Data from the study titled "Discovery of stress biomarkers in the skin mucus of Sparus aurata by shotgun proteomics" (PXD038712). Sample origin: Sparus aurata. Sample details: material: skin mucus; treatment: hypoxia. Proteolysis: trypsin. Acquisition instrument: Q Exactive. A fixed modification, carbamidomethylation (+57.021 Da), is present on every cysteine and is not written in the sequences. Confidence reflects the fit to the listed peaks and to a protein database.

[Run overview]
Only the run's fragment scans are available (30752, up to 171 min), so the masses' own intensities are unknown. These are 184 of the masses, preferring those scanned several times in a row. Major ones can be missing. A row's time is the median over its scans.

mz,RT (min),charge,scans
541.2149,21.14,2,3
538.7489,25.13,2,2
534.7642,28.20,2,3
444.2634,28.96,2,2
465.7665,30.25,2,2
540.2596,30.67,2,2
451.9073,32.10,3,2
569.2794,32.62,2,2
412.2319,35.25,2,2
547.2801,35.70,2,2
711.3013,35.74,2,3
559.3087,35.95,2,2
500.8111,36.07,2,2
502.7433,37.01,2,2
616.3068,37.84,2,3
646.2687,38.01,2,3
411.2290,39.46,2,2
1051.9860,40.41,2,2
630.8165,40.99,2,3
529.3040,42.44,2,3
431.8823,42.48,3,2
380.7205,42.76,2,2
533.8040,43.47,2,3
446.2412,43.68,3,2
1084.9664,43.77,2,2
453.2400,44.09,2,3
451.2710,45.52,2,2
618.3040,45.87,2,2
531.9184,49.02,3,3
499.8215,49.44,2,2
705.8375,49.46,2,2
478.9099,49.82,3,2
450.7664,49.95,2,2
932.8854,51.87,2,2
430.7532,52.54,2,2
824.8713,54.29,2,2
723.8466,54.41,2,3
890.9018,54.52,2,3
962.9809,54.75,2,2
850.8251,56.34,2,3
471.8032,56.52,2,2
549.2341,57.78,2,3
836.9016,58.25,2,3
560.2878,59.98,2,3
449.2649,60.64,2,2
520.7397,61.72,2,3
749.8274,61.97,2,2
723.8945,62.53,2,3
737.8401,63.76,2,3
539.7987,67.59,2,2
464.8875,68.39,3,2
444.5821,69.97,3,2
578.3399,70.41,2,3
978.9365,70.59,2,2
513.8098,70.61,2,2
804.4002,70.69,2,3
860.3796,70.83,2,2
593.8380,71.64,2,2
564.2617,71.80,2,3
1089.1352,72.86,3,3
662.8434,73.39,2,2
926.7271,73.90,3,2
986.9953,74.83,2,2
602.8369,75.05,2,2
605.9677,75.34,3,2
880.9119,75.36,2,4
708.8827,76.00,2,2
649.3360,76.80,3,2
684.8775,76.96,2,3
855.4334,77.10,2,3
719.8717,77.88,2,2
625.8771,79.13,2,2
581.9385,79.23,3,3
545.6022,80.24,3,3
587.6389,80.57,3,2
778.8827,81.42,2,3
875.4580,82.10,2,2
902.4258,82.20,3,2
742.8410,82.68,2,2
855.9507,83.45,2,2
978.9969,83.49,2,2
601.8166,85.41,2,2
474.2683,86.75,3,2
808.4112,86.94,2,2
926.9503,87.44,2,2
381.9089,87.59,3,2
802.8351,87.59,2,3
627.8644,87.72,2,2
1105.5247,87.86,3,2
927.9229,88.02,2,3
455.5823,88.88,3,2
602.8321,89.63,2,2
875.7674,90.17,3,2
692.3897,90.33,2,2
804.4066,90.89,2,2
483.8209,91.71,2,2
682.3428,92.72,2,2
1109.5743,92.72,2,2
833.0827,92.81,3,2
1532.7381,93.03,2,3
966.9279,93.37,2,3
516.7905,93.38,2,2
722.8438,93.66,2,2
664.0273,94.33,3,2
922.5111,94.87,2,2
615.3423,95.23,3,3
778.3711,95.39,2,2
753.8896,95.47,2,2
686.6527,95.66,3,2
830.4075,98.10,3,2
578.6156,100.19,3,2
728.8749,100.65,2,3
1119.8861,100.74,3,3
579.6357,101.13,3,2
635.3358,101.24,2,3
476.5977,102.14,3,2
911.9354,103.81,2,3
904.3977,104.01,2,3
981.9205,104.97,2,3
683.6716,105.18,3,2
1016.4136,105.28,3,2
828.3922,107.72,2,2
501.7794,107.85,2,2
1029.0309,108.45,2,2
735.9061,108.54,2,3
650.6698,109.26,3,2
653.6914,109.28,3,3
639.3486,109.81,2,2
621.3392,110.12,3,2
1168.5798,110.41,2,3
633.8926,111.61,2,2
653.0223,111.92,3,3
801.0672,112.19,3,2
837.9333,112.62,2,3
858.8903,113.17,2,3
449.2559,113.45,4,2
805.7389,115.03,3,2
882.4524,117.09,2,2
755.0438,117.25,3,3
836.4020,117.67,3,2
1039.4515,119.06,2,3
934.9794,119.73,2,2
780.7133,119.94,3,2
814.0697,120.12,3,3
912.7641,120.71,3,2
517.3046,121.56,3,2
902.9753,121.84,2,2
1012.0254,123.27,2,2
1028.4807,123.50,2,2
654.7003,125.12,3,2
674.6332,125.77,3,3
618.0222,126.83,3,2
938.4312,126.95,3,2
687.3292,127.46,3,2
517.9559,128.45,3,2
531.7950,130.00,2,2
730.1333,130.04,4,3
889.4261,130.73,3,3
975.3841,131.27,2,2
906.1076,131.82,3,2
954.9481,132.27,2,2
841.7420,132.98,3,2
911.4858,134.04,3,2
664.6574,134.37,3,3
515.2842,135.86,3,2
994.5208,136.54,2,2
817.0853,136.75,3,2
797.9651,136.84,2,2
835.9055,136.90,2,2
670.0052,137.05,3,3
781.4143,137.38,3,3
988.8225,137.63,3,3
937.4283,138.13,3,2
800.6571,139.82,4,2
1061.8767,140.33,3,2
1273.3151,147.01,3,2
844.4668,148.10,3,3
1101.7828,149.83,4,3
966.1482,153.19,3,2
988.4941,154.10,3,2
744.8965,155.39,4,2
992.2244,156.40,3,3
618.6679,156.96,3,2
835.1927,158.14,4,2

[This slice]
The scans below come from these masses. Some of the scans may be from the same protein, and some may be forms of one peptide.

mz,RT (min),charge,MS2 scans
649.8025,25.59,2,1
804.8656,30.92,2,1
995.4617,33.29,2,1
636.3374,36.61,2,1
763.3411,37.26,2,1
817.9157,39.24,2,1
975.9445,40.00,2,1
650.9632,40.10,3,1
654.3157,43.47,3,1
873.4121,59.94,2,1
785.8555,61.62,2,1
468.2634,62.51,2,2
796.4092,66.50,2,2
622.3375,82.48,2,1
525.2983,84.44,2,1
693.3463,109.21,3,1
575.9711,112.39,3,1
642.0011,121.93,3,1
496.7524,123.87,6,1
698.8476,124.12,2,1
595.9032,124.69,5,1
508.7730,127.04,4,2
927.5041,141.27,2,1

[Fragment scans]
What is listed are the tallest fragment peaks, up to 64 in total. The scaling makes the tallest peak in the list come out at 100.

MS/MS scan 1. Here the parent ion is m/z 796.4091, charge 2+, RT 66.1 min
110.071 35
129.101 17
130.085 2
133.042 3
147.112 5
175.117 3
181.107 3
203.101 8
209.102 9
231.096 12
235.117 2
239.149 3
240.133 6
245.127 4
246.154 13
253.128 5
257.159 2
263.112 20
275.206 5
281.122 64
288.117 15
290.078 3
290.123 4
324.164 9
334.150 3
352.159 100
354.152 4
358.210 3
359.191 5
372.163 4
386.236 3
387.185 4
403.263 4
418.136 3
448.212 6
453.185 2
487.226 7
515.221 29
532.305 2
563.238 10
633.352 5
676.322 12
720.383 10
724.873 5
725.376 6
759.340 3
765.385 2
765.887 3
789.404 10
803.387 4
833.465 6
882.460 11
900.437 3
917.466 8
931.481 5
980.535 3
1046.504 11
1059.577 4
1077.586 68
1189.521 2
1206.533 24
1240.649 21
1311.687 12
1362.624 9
Assignments: 147.112 y1 +K; 275.206 y2 +K; 403.263 y3 +Q; 532.305 y4 +E; 633.352 y5 +T; 720.383 y6 +S; 833.465 y7 +L; 980.535 y8 +F; 1077.586 y9 +P; 1240.649 y10 +Y; 1311.687 y11 +A; 724.873 y12++ +H; 281.122 b2 +(ac)-TH; 352.159 b3 +A; 515.221 b4 +Y; 759.340 b6 +PF; 129.101 y1-H2O; 130.085 y1-NH3; 386.236 y3-NH3; 1059.577 y9-H2O; 263.112 b2-H2O; 334.150 b3-H2O; 253.128 a2; 324.164 a3; 487.226 a4; 181.107 internal HA-CO; 209.102 internal HA; 245.127 internal PF; 257.159 internal QK; 358.210 internal PFL; 372.163 internal HAY; 110.071 H immonium; 725.376 y12++ isotope
Rank 1: (ac)-THAYPFLSTEQKK
Estimated confidence: very strong, 99%
Looks chimeric with: TEGVCEQLIDSDAR [z=2] - 175.117 y1; 231.096 b2; 246.154 y2; 288.117 b3; 387.185 b4; 448.212 y4; 563.238 y5; 676.322 y6; 789.404 y7; 917.466 y8; 1046.504 y9; 1206.533 y10; 1362.624 y12

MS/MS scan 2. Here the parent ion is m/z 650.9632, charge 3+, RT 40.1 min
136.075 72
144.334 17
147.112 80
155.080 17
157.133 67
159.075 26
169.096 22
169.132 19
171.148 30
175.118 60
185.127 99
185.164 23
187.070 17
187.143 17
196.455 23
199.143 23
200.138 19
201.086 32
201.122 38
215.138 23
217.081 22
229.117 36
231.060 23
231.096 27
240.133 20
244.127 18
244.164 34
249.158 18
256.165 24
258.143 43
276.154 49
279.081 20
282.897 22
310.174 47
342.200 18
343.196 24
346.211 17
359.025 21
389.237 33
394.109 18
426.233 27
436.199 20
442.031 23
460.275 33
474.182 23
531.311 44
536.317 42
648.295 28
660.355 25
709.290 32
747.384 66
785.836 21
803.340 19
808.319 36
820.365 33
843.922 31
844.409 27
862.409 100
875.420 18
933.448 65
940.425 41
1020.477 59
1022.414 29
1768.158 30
Assignments: 147.112 y1 +K; 276.154 y2 +E; 389.237 y3 +I; 460.275 y4 +A; 531.311 y5 +A; 660.355 y6 +E; 747.384 y7 +S; 862.409 y8 +D; 933.448 y9 +A; 1020.477 y10 +S; 185.127 b2 +LA; 256.165 b3 +A; 343.196 b4 +S; 803.340 b8; 258.143 y2-H2O; 426.233 b5-H2O; 157.133 a2; 159.075 internal AS; 187.070 internal AD; 201.086 internal EA; 217.081 internal SE; 231.060 internal DD; 231.096 internal TE
Rank 1: LAASTEDDQSADSEAAIEK
Estimated confidence: very strong, 99%

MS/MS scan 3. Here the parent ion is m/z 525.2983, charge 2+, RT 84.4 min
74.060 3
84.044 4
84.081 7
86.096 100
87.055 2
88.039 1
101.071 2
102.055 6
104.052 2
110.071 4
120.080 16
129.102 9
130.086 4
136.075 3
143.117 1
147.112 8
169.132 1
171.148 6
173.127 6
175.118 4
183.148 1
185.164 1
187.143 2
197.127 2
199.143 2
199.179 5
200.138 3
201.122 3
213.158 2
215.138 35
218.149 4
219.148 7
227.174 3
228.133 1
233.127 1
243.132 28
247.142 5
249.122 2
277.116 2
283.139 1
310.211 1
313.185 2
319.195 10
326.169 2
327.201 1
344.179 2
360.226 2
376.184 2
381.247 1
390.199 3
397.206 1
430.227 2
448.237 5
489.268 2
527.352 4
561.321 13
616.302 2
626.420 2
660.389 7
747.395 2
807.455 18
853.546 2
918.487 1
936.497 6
Assignments: 147.112 y1 +K; 218.149 y2 +A; 319.195 y3 +T; 448.237 y4 +E; 561.321 y5 +L; 660.389 y6 +V; 807.455 y7 +F; 936.497 y8 +E; 243.132 b2 +IE; 390.199 b3 +F; 489.268 b4 +V; 129.102 y1-H2O; 130.086 y1-NH3; 200.138 y2-H2O; 201.122 y2-NH3; 430.227 y4-H2O; 918.487 y8-H2O; 215.138 a2; 185.164 internal VL-CO; 213.158 internal VL; 219.148 internal FV-CO; 247.142 internal FV; 249.122 internal EF-CO; 277.116 internal EF; 326.169 internal LET-H2O; 344.179 internal LET; 360.226 internal FVL; 376.184 internal EFV; 74.060 T immonium; 84.044 E-H2O immonium; 84.081 K-NH3 immonium; 86.096 L/I immonium; 102.055 E immonium; 120.080 F immonium
Rank 1: IEFVLETAK
Estimated confidence: very strong, 99%

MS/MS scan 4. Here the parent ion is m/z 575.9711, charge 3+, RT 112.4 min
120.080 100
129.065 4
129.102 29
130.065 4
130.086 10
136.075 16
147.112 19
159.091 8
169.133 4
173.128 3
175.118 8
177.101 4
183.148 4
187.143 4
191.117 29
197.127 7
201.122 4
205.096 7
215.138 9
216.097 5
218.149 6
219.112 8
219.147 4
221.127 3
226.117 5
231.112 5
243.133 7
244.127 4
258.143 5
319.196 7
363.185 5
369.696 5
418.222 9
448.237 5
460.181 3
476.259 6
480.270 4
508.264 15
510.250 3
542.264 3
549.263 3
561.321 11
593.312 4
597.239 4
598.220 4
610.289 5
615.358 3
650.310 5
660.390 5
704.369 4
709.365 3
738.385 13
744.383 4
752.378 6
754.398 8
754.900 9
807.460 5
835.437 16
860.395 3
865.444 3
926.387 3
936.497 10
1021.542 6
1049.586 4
Compared with scan 3, the neutral mass is about 676.31 Da heavier. Recurring here: that scan's y1, y2, y3, y4, y5, y6, y7 and y8.
Assignments: 147.112 y1 +K; 218.149 y2 +A; 319.196 y3 +T; 448.237 y4 +E; 561.321 y5 +L; 660.390 y6 +V; 807.460 y7 +F; 936.497 y8 +E; 1049.586 y9 +I; 754.398 y13++; 219.112 b2 +AF; 129.102 y1-H2O; 130.086 y1-NH3; 201.122 y2-NH3; 191.117 a2; 215.138 internal IE-CO; 216.097 internal SQ; 243.133 internal IE; 244.127 internal DK; 120.080 F immonium; 754.900 y13++ isotope
Rank 1: AFSQDKIEFVLETAK
Estimated confidence: very strong, 99%

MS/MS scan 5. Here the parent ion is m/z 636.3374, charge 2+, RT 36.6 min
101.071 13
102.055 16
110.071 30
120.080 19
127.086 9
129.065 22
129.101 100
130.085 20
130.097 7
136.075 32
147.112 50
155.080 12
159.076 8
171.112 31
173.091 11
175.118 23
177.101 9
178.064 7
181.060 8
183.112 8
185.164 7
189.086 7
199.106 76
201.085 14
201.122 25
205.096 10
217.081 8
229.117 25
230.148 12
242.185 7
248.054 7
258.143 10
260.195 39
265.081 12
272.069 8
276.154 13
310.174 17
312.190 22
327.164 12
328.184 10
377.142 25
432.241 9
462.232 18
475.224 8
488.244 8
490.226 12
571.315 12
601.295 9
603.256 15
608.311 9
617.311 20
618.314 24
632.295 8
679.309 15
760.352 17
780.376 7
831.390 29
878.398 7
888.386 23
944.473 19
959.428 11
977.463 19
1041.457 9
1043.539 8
Assignments: 175.118 y1 +R; 632.295 y5; 760.352 y6 +Q; 831.390 y7 +A; 944.473 y8 +L; 1043.539 y9 +V; 229.117 b2 +EV; 328.184 b3 +V; 310.174 b3-H2O; 102.055 a1; 201.122 a2; 101.071 Q immonium
Rank 1: EVVLAQEEQAR
Estimated confidence: strong, 90%

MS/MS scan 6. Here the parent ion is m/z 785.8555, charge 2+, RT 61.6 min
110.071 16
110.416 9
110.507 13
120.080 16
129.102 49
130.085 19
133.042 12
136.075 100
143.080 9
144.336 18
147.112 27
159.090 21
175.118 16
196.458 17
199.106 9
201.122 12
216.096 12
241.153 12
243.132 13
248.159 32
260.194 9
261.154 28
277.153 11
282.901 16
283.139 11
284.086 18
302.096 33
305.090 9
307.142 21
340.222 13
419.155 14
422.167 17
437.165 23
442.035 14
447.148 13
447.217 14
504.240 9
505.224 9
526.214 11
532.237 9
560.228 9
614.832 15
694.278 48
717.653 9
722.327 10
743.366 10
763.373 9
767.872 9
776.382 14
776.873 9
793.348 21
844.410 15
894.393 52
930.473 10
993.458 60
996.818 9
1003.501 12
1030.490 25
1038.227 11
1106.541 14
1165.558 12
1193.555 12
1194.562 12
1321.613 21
Assignments: 147.112 y1 +K; 307.142 y2 +C; 422.167 y3 +D; 694.278 y6 +GNT; 793.348 y7 +V; 894.393 y8 +T; 993.458 y9 +V; 1106.541 y10 +I; 302.096 b3 +EGD; 129.102 y1-H2O; 130.085 y1-NH3; 284.086 b3-H2O; 447.148 b4-H2O; 560.228 b5-H2O; 201.122 internal VT; 277.153 internal YI; 133.042 C(cam) immonium; 136.075 Y immonium
Rank 1: EGDYIVTVGNTDCK
Estimated confidence: very strong, 99%
Looks chimeric with: SQRELETWYQTK [z=2] - 216.096 b2; 248.159 y2; 743.366 b6; 844.410 b7; 1030.490 b8; 1193.555 b9; 1321.613 b10

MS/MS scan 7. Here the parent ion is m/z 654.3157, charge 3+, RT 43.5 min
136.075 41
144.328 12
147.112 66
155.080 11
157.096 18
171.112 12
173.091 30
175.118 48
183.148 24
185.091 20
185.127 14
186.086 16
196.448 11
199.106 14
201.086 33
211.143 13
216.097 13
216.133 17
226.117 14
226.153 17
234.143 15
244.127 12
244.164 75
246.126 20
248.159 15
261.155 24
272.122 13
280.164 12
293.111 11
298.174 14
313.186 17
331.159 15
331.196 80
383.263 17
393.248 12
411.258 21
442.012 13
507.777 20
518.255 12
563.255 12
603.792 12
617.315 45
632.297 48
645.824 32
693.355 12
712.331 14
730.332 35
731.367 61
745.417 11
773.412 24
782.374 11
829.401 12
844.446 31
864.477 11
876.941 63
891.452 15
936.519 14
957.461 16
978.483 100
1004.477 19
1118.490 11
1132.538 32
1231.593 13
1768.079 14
Assignments: 147.112 y1 +K; 261.155 y2 +N; 518.255 y4 +QE; 632.297 y5 +N; 731.367 y6 +V; 844.446 y7 +I; 1004.477 y8 +C; 1132.538 y10 +GA; 1231.593 y11 +V; 216.133 b2 +SK; 331.159 b3 +D; 730.332 b7; 829.401 b8 +V; 957.461 b10 +GA; 244.127 y2-NH3; 199.106 b2-NH3; 712.331 b7-H2O; 272.122 internal PSS
Rank 1: SKDPSSQVGACIVNQENK
Estimated confidence: very strong, 99%

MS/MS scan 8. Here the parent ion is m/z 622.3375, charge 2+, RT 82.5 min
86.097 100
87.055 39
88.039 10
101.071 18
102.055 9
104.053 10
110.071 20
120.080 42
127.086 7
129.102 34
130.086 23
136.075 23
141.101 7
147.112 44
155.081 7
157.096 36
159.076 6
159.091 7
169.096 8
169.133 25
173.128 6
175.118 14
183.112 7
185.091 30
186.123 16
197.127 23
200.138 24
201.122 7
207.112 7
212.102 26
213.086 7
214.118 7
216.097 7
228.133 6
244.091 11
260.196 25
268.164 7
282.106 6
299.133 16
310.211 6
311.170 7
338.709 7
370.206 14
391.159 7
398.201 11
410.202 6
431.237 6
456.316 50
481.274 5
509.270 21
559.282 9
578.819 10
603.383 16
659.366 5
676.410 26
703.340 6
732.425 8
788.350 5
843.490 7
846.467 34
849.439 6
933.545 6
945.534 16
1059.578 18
Assignments: 147.112 y1 +K; 260.196 y2 +L; 456.316 y4 +PV; 603.383 y5 +F; 732.425 y6 +E; 846.467 y7 +N; 945.534 y8 +V; 1059.578 y9 +N; 578.819 y10++ +P; 185.091 b2 +SP; 299.133 b3 +N; 398.201 b4 +V; 788.350 b7 +NEF; 129.102 y1-H2O; 130.086 y1-NH3; 282.106 b3-NH3; 157.096 a2; 370.206 a4; 169.133 internal PV-CO; 186.123 internal NV-CO; 197.127 internal PV; 212.102 internal PN; 214.118 internal NV; 216.097 internal NE-CO; 244.091 internal NE; 310.211 internal PVL; 311.170 internal PNV; 391.159 internal NEF; 86.097 L/I immonium; 87.055 N immonium; 102.055 E immonium; 120.080 F immonium
Rank 1: SPNVNEFPVLK
Estimated confidence: very strong, 99%

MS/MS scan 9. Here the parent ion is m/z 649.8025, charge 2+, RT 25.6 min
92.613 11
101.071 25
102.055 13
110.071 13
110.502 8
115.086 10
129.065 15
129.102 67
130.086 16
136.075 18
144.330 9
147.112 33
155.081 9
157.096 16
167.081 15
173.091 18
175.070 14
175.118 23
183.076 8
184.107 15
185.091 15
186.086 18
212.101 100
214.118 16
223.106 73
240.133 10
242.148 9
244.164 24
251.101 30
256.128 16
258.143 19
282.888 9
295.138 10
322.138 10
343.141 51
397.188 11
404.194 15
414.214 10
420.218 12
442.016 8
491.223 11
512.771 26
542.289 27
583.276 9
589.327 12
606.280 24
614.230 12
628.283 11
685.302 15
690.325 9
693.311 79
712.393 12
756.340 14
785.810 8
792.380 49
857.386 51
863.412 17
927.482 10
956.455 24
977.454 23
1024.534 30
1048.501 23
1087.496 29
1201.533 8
Assignments: 147.112 y1 +K; 244.164 y2 +P; 404.194 y3 +C; 491.223 y4 +S; 628.283 y5 +H; 685.302 y6 +G; 756.340 y7 +A; 857.386 y8 +T; 956.455 y9 +V; 1087.496 y10 +M; 1201.533 y11 +N; 212.101 b2 +PN; 343.141 b3 +M; 129.102 y1-H2O; 130.086 y1-NH3; 184.107 a2; 110.071 H immonium
Rank 1: PNMVTAGHSCPK
Estimated confidence: very strong, 99%

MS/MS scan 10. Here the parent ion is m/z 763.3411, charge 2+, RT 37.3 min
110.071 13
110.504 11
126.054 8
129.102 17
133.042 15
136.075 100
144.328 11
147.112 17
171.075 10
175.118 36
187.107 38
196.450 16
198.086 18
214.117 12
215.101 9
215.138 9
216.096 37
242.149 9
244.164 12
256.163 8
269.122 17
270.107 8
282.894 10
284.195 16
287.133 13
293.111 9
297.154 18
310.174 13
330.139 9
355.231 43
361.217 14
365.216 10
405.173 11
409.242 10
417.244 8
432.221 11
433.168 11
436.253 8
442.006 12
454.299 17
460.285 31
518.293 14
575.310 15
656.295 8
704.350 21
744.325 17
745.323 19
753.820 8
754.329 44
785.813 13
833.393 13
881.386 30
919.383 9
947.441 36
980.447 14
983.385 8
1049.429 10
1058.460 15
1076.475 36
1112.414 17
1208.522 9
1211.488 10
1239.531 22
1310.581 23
Assignments: 175.118 y1 +R; 361.217 y3 +SV; 460.285 y4 +V; 575.310 y5 +D; 704.350 y6 +E; 833.393 y7 +E; 947.441 y8 +N; 1076.475 y9 +E; 1239.531 y10 +Y; 1310.581 y11 +A; 216.096 b2 +QS; 287.133 b3 +A; 1058.460 y9-H2O; 198.086 b2-H2O; 269.122 b3-H2O; 270.107 b3-NH3; 433.168 b4-NH3; 754.329 precursor-H2O++; 187.107 internal VS; 215.101 internal DV; 293.111 internal YE; 136.075 Y immonium
Rank 1: QSAYENEEDVSVR
Estimated confidence: very strong, 99%

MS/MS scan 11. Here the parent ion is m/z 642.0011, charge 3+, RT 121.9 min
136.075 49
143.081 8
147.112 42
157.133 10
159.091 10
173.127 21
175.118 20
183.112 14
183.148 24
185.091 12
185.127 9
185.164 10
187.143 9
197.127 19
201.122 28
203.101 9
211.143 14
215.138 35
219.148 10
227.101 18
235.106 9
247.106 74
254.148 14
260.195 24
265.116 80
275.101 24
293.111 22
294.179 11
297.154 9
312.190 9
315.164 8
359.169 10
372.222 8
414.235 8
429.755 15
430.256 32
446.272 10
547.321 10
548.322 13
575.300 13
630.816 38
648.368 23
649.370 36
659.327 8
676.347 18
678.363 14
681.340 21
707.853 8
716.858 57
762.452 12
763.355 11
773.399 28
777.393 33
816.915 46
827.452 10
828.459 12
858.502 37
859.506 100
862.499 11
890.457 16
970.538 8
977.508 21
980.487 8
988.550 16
Assignments: 147.112 y1 +K; 260.195 y2 +L; 575.300 y5 +GEE; 676.347 y6 +T; 777.393 y7 +T; 977.508 y9 +SL; 201.122 b2 +VT; 763.355 b7; 659.327 y6-NH3; 183.112 b2-H2O; 254.148 b3-H2O; 173.127 a2
Rank 1: VTAFTQDAISLTTGEELK
Estimated confidence: strong, 90%

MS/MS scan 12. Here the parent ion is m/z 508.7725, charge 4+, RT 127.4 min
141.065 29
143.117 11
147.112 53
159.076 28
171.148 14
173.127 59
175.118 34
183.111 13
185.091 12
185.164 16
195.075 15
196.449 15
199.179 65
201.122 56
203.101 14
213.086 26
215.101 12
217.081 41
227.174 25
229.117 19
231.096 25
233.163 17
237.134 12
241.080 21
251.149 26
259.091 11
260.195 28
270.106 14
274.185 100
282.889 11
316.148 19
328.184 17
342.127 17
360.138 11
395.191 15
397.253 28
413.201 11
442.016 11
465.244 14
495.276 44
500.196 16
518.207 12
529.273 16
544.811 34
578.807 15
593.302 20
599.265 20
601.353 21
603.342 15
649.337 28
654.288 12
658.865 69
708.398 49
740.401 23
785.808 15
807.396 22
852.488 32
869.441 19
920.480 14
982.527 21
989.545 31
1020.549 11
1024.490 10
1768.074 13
Assignments: 147.112 y1 +K; 260.195 y2 +L; 397.253 y3 +H; 852.488 y7; 989.545 y8 +H; 495.276 y8++; 544.811 y9++ +V; 601.353 y10++ +I; 658.865 y11++ +D; 708.398 y12++ +V; 159.076 b2 +GT; 518.207 b5 +EET; 141.065 b2-H2O; 270.106 b3-H2O; 500.196 b5-H2O; 599.265 b6-H2O; 328.184 internal VDI; 342.127 internal TEE-H2O; 360.138 internal TEE; 465.244 internal DIVH
Rank 1: GTEETVVDIVHNEVIHLK
Estimated confidence: very strong, 99%

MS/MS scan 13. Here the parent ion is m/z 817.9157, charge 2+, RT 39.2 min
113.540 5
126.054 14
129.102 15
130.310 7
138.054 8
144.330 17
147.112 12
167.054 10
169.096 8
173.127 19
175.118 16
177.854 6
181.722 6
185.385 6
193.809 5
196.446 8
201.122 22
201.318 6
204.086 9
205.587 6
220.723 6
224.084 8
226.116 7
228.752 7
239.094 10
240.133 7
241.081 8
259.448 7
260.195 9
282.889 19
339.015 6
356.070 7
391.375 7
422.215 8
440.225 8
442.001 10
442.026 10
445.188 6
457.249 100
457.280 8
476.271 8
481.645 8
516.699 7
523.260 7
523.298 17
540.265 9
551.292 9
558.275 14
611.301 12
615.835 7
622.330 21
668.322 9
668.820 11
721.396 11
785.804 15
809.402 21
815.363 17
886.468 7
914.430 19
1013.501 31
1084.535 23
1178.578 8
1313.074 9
Assignments: 175.118 y1 +R; 457.249 y4 +PNA; 815.363 y7 +NED; 914.430 y8 +V; 1013.501 y9 +V; 1084.535 y10 +A; 611.301 y11++ +H; 668.322 y12++ +N; 201.122 b2 +SI; 551.292 b5 +VNH; 622.330 b6 +A; 721.396 b7 +V; 1178.578 b11; 440.225 y4-NH3; 173.127 a2; 523.298 a5; 809.402 precursor-NH3++; 422.215 internal VNHA; 668.820 y12++ isotope
Rank 1: SIVNHAVVNEDPNAR
Estimated confidence: very strong, 99%

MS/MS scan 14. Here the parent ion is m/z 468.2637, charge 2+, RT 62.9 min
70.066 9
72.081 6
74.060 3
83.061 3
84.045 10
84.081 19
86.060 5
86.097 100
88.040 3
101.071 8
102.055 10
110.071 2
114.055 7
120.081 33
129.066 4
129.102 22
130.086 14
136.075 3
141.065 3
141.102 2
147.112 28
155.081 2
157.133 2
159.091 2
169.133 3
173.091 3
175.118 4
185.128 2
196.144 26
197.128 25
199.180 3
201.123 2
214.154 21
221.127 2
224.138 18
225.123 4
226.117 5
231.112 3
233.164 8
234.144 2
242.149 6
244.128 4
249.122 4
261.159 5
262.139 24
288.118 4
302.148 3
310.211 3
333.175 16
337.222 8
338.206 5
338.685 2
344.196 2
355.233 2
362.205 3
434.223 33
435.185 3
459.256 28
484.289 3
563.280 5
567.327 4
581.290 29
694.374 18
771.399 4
Assignments: 147.112 y1 +K; 262.139 y2 +D; 333.175 y3 +A; 434.223 y4 +T; 581.290 y5 +F; 694.374 y6 +L; 242.149 b2 +QL; 355.233 b3 +L; 129.102 y1-H2O; 130.086 y1-NH3; 244.128 y2-H2O; 563.280 y5-H2O; 338.685 y6-H2O++; 224.138 b2-H2O; 225.123 b2-NH3; 337.222 b3-H2O; 338.206 b3-NH3; 484.289 b4-H2O; 771.399 b7-H2O; 101.071 a1; 214.154 a2; 459.256 precursor-H2O++; 155.081 internal TA-H2O; 173.091 internal TA; 221.127 internal FT-CO; 231.112 internal FT-H2O; 233.164 internal LF-CO; 249.122 internal FT; 261.159 internal LF; 288.118 internal TAD; 344.196 internal LFT-H2O; 362.205 internal LFT; 435.185 internal FTAD; 74.060 T immonium; 84.045 Q-NH3 immonium; 84.081 K-NH3 immonium; 86.097 L/I immonium; 88.040 D immonium; 120.081 F immonium
Rank 1: QLLFTADK
Estimated confidence: very strong, 99%

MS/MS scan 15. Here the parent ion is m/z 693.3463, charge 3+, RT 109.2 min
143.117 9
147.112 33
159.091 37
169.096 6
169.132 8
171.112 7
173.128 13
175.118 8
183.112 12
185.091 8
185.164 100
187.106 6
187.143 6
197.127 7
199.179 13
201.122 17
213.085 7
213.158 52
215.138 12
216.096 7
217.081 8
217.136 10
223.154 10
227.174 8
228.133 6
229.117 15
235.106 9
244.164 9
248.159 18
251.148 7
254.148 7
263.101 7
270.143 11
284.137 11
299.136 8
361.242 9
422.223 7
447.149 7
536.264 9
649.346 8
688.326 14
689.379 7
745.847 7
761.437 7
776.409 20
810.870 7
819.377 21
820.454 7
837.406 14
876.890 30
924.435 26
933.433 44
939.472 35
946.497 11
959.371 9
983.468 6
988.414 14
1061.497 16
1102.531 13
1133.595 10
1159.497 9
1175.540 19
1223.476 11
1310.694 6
Assignments: 147.112 y1 +K; 248.159 y2 +T; 422.223 y4 +SS; 536.264 y5 +N; 649.346 y6 +L; 837.406 y8 +GM; 924.435 y9 +S; 1061.497 y10 +H; 1175.540 y11 +N; 688.326 y13++ +SI; 745.847 y14++ +D; 819.377 y15++ +F; 876.890 y16++ +D; 933.433 y17++ +I; 213.158 b2 +IV; 810.870 y15-NH3++; 185.164 a2; 173.128 internal SI-CO; 183.112 internal SI-H2O; 201.122 internal SI; 228.133 internal IN; 229.117 internal ID; 235.106 internal DF-CO; 263.101 internal DF
Rank 1: IVIDFDSINHSGMLNSSTK
Estimated confidence: very strong, 99%

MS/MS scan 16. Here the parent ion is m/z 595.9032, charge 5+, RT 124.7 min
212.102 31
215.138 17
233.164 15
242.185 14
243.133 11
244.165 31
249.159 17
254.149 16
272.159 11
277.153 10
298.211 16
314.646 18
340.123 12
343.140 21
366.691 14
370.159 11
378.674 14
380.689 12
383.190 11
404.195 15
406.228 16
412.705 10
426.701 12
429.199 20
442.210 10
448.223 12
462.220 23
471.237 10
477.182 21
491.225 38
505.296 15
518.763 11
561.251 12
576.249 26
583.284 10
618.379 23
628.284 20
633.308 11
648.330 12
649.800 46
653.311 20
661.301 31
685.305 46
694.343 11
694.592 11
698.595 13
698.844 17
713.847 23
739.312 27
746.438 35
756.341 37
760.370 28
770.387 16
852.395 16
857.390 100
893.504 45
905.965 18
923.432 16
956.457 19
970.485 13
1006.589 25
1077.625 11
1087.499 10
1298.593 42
Compared with scan 9, the neutral mass is about 1676.89 Da heavier. Shared peaks include scan 9's y3, y4, y5, y6, y7, y8, y9 and y10.
Assignments: 244.165 y2 +PK; 404.195 y3 +C; 491.225 y4 +S; 628.284 y5 +H; 314.646 y5++; 685.305 y6 +G; 756.341 y7 +A; 378.674 y7++; 857.390 y8 +T; 429.199 y8++; 956.457 y9 +V; 1087.499 y10 +M; 1298.593 y12 +PN; 649.800 y12++; 713.847 y13++ +K; 770.387 y14++ +L; 905.965 y17++ +GTL; 970.485 y18++ +E; 272.159 b3 +ALS; 661.301 b6 +DHH; 760.370 b7 +V; 380.689 b7++; 923.432 b8 +Y; 462.220 b8++; 518.763 b9++ +L; 583.284 b10++ +E; 739.312 y7-NH3; 370.159 y7-NH3++; 254.149 b3-H2O; 653.311 b12-H2O++; 633.308 a6; 212.102 internal PN; 215.138 internal TL; 242.185 internal LK; 243.133 internal LE; 249.159 internal YL-CO; 277.153 internal YL; 340.123 internal SDH; 343.140 internal PNM; 442.210 internal PNMV; 471.237 internal KPNM; 477.182 internal SDHH
Rank 1: ALSDHHVYLEGTLLKPNMVTAGHSCPK
Estimated confidence: very strong, 99%
Looks chimeric with: LALFQIVTASK [z=2] - 298.211 b3; 406.228 y4; 505.296 y5; 618.379 y6; 746.438 y7; 893.504 y8; 1006.589 y9; 1077.625 y10

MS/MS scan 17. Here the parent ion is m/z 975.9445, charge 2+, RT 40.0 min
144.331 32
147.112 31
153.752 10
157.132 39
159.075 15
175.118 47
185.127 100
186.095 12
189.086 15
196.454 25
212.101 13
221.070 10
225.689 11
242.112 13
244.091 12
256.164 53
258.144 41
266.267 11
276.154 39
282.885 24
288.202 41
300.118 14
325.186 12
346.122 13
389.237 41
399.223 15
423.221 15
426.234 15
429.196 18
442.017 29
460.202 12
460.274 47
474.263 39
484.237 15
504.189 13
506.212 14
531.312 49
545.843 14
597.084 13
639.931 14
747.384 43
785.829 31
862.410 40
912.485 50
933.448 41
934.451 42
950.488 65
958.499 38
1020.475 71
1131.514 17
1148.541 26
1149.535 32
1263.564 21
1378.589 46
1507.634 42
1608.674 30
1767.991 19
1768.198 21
The same neutral mass as scan 2, at another charge and at about the same time. The peaks in common include scan 2's y2, y3, y4, y5, y7, y8, y9 and y10.
Assignments: 147.112 y1 +K; 276.154 y2 +E; 389.237 y3 +I; 460.274 y4 +A; 531.312 y5 +A; 747.384 y7 +SE; 862.410 y8 +D; 933.448 y9 +A; 1020.475 y10 +S; 1148.541 y11 +Q; 1263.564 y12 +D; 1378.589 y13 +D; 1507.634 y14 +E; 1608.674 y15 +T; 185.127 b2 +LA; 256.164 b3 +A; 258.144 y2-H2O; 1131.514 y11-NH3; 325.186 b4-H2O; 426.234 b5-H2O; 157.132 a2; 159.075 internal AS; 189.086 internal ST; 244.091 internal DQ; 346.122 internal TED; 934.451 y9 isotope; 1149.535 y11 isotope
Rank 1: LAASTEDDQSADSEAAIEK
Estimated confidence: very strong, 99%

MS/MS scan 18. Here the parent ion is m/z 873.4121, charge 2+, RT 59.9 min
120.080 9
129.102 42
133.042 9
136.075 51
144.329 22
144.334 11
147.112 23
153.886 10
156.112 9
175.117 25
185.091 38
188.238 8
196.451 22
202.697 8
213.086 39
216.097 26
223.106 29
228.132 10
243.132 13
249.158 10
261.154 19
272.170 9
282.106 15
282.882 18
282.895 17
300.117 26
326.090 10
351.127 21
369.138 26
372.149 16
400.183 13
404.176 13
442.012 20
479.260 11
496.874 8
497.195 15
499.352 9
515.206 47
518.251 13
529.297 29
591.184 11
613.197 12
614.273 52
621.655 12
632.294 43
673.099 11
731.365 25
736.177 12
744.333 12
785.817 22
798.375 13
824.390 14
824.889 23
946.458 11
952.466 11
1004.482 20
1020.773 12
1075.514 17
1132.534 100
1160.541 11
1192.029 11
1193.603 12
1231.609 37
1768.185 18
Compared with scan 7, the neutral mass is about 215.12 Da lighter. The peaks in common include scan 7's y1, y2, y4, y5, y6, y8, y10 and y11. Shifted by that mass: scan 7's b7 to 515.206 (b5 here), b8 to 614.273 (b6 here).
Assignments: 147.112 y1 +K; 261.154 y2 +N; 518.251 y4 +QE; 632.294 y5 +N; 731.365 y6 +V; 1004.482 y8 +CI; 1075.514 y9 +A; 1132.534 y10 +G; 1231.609 y11 +V; 213.086 b2 +DP; 300.117 b3 +S; 515.206 b5 +SQ; 614.273 b6 +V; 129.102 y1-H2O; 282.106 b3-H2O; 369.138 b4-H2O; 497.195 b5-H2O; 185.091 a2; 216.097 internal SQ; 228.132 internal QV; 372.149 internal NQE; 400.183 internal PSSQ; 133.042 C(cam) immonium
Rank 1: DPSSQVGACIVNQENK
Estimated confidence: very strong, 99%

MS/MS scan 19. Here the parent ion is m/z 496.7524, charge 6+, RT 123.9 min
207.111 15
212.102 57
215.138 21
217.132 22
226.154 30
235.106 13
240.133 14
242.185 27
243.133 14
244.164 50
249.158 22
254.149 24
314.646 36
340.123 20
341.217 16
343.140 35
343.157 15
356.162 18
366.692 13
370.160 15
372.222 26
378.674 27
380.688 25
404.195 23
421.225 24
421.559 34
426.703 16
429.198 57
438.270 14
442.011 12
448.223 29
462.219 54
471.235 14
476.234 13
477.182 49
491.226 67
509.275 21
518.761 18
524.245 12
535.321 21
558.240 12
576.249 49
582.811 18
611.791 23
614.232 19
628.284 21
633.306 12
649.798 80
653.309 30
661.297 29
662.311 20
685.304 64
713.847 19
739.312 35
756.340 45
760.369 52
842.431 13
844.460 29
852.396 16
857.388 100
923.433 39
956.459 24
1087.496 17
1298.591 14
The same neutral mass as scan 16, at another charge. The peaks in common include scan 16's y7++, y8, y8++, y9, y10, y12, y12++ and y13++.
Assignments: 244.164 y2 +PK; 404.195 y3 +C; 491.226 y4 +S; 628.284 y5 +H; 314.646 y5++; 685.304 y6 +G; 343.157 y6++; 756.340 y7 +A; 378.674 y7++; 857.388 y8 +T; 429.198 y8++; 956.459 y9 +V; 1087.496 y10 +M; 1298.591 y12 +PN; 649.798 y12++; 713.847 y13++ +K; 476.234 y13+++; 524.245 b5; 661.297 b6 +H; 760.369 b7 +V; 380.688 b7++; 923.433 b8 +Y; 462.219 b8++; 518.761 b9++ +L; 611.791 b11++ +EG; 662.311 b12++ +T; 226.154 y2-H2O; 739.312 y7-NH3; 370.160 y7-NH3++; 254.149 b3-H2O; 653.309 b12-H2O++; 633.306 a6; 212.102 internal PN; 215.138 internal TL; 242.185 internal LK; 243.133 internal LE; 340.123 internal SDH; 343.140 internal PNM; 471.235 internal KPNM; 477.182 internal SDHH
Rank 1: ALSDHHVYLEGTLLKPNMVTAGHSCPK
Estimated confidence: very strong, 99%

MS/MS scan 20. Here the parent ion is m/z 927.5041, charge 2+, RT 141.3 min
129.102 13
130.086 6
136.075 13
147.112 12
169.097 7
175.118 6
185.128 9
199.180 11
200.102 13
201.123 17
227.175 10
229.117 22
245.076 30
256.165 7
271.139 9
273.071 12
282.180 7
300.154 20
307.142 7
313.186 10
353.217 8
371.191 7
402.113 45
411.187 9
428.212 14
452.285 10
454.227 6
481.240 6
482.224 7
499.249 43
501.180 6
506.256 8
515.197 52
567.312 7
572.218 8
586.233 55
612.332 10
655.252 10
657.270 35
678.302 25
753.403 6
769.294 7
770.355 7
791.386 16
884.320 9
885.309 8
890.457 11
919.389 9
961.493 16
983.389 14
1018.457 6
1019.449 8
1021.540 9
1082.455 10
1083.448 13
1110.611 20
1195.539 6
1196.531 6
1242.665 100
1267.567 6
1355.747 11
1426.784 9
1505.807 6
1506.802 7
Assignments: 147.112 y1 +K; 506.256 y5; 678.302 y7 +GD; 791.386 y8 +I; 890.457 y9 +V; 961.493 y10 +A; 1242.665 y13 +PAI; 1355.747 y14 +L; 1426.784 y15 +A; 229.117 b2 +DL; 300.154 b3 +A; 428.212 b4 +Q; 499.249 b5 +A; 612.332 b6 +L; 129.102 y1-H2O; 130.086 y1-NH3; 411.187 b4-NH3; 481.240 b5-H2O; 482.224 b5-NH3; 201.123 a2; 256.165 internal AIA; 271.139 internal AQA; 282.180 internal ALP; 313.186 internal LAQ; 353.217 internal ALPA; 452.285 internal PAIAV
Rank 1: DLAQALPAIAVIGDQSSGK
Estimated confidence: very strong, 99%

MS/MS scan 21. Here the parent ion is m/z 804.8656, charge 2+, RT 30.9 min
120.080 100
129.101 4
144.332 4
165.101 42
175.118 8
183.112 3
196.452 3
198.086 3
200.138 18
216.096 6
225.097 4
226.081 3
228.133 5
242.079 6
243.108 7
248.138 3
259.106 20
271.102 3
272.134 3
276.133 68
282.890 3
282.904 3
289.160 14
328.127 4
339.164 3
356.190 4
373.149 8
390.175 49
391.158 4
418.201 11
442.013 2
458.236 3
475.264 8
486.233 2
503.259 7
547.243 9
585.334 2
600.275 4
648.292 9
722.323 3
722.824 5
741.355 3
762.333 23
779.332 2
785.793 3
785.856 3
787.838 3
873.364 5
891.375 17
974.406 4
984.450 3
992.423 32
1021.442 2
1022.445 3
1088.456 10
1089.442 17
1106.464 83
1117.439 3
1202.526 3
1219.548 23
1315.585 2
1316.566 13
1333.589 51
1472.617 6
Assignments: 175.118 y1 +R; 289.160 y2 +N; 418.201 y3 +E; 547.243 y4 +E; 648.292 y5 +T; 762.333 y6 +N; 891.375 y7 +E; 992.423 y8 +T; 1106.464 y9 +N; 1219.548 y10 +I; 1333.589 y11 +N; 276.133 b2 +FQ; 390.175 b3 +N; 503.259 b4 +I; 272.134 y2-NH3; 873.364 y7-H2O; 974.406 y8-H2O; 1088.456 y9-H2O; 1089.442 y9-NH3; 1202.526 y10-NH3; 1315.585 y11-H2O; 1316.566 y11-NH3; 722.323 y12-H2O++; 259.106 b2-NH3; 373.149 b3-NH3; 486.233 b4-NH3; 600.275 b5-NH3; 248.138 a2; 475.264 a4; 198.086 internal NT-H2O; 200.138 internal NI-CO; 216.096 internal NT; 228.133 internal NI; 243.108 internal QN; 356.190 internal QNI; 120.080 F immonium; 722.824 y12-H2O++ isotope
Rank 1: FQNINTENTEENR
Estimated confidence: very strong, 99%

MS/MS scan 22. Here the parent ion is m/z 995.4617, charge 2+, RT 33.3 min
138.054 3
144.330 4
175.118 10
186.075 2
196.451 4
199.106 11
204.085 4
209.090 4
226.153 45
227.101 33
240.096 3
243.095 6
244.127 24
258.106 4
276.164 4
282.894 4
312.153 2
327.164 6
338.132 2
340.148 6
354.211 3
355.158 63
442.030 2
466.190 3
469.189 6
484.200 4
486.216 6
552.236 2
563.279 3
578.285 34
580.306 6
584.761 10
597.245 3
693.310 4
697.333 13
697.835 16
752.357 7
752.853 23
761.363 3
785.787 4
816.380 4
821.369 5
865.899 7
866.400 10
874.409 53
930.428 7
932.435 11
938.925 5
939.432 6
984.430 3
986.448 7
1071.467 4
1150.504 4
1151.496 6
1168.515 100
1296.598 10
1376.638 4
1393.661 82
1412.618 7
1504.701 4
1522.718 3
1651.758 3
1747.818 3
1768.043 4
Assignments: 175.118 y1 +R; 276.164 y2 +T; 578.285 y5 +SNT; 693.310 y6 +D; 821.369 y7 +Q; 984.430 y8 +Y; 1071.467 y9 +S; 1168.515 y10 +P; 584.761 y10++; 1296.598 y11 +K; 1393.661 y12 +P; 697.333 y12++; 761.363 y13++ +Q; 1747.818 y15 +PE; 874.409 y15++; 938.925 y16++ +E; 243.095 b2 +(ac)-AE; 340.148 b3 +P; 469.189 b4 +E; 597.245 b5 +Q; 1412.618 b12; 484.200 y8-NH3++; 1150.504 y10-H2O; 1151.496 y10-NH3; 1376.638 y12-NH3; 1504.701 y13-NH3; 752.357 y13-H2O++; 752.853 y13-NH3++; 865.899 y15-NH3++; 312.153 a3; 986.448 precursor-H2O++; 199.106 internal EP-CO; 209.090 internal EP-H2O; 226.153 internal PK; 227.101 internal EP; 240.096 internal EQ-H2O; 258.106 internal EQ; 354.211 internal QPK; 355.158 internal PEQ; 580.306 internal PEQPK; 697.835 y12++ isotope; 866.400 y15-NH3++ isotope; 939.432 y16++ isotope
Rank 1: (ac)-AEPEQPKPSYQDSNTTR
Estimated confidence: very strong, 99%

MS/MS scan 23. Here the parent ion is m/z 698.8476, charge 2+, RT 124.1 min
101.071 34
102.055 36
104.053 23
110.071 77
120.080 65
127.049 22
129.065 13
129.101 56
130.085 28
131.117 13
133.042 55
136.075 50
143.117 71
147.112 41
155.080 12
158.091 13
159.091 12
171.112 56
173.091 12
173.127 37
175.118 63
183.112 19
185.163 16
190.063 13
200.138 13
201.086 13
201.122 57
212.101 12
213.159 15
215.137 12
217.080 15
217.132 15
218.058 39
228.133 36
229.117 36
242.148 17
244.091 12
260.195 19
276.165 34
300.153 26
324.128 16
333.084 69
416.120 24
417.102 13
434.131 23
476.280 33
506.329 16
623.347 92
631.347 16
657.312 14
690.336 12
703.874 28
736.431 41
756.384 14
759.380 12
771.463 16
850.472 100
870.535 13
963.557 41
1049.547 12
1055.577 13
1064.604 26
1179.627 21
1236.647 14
Assignments: 175.118 y1 +R; 476.280 y4 +STL; 623.347 y5 +F; 736.431 y6 +I; 850.472 y7 +N; 963.557 y8 +L; 1064.604 y9 +T; 1179.627 y10 +D; 1236.647 y11 +G; 218.058 b2 +CG; 333.084 b3 +D; 434.131 b4 +T; 158.091 y1-NH3; 416.120 b4-H2O; 133.042 a1; 190.063 a2; 690.336 precursor-NH3++; 120.080 F immonium
Rank 1: CGDTLNIFSTLR
Estimated confidence: very strong, 99%

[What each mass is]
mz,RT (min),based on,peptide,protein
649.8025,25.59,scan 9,PNMVTAGHSCPK,ALDOA
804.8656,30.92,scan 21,FQNINTENTEENR,ALDOA
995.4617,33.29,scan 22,(ac)-AEPEQPKPSYQDSNTTR,DCTD
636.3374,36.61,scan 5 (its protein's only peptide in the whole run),EVVLAQEEQAR,ELKS/RAB6-interacting/CAST family member 1 (A0A671VQJ0) (rests on one peptide)
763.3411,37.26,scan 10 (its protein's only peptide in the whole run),QSAYENEEDVSVR,PXK (rests on one peptide)
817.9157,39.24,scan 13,SIVNHAVVNEDPNAR,KIF13B
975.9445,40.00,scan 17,LAASTEDDQSADSEAAIEK,KIF13B
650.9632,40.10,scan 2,LAASTEDDQSADSEAAIEK,KIF13B
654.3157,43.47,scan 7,SKDPSSQVGACIVNQENK,DCTD
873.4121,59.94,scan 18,DPSSQVGACIVNQENK,DCTD
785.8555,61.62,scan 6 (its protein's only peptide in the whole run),EGDYIVTVGNTDCK,RHPN2 (rests on one peptide)
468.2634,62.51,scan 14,QLLFTADK,ALDOA
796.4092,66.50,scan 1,(ac)-THAYPFLSTEQKK,ALDOA
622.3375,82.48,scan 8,SPNVNEFPVLK,CSE1L
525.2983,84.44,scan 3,IEFVLETAK,Cytosolic phospholipase A2 gamma-like (A0A671V3Z8)
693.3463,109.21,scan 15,IVIDFDSINHSGMLNSSTK,DCTD
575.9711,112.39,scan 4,AFSQDKIEFVLETAK,Cytosolic phospholipase A2 gamma-like (A0A671V3Z8)
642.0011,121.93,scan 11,VTAFTQDAISLTTGEELK,Mx3
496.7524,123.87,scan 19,ALSDHHVYLEGTLLKPNMVTAGHSCPK,ALDOA
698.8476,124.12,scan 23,CGDTLNIFSTLR,Mx3
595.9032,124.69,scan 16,ALSDHHVYLEGTLLKPNMVTAGHSCPK,ALDOA
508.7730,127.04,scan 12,GTEETVVDIVHNEVIHLK,Mx3
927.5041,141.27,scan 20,DLAQALPAIAVIGDQSSGK,a variant or close relative of Mx3

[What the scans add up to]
- Scans 1, 9, 14, 16, 19 and 21: 5 peptides of Fructose-bisphosphate aldolase (ALDOA, A0A671VEZ0). These scans cover residues 2-14, 44-56, 61-68 and 216-242 of its 364 residues.
- Scans 2, 13 and 17: 2 peptides of Kinesin family member 13B (KIF13B, A0A671XLT9). These scans cover residues 357-371 and 1336-1354 of its 2050 residues.
- Scans 3 and 4: 2 peptides of Cytosolic phospholipase A2 gamma-like (LOC115595921, A0A671V3Z8). These scans cover residues 540-554 of its 577 residues.
- Scans 7, 15, 18 and 22: 4 peptides of Deoxycytidylate deaminase (DCTD, A0A671VX20). These scans cover residues 2-18, 41-58 and 173-191 of its 191 residues.
- Scans 11, 12, 20 and 23: 4 peptides of Interferon-induced GTP-binding protein Mx (Mx3, C0L0J3) or of its close relatives.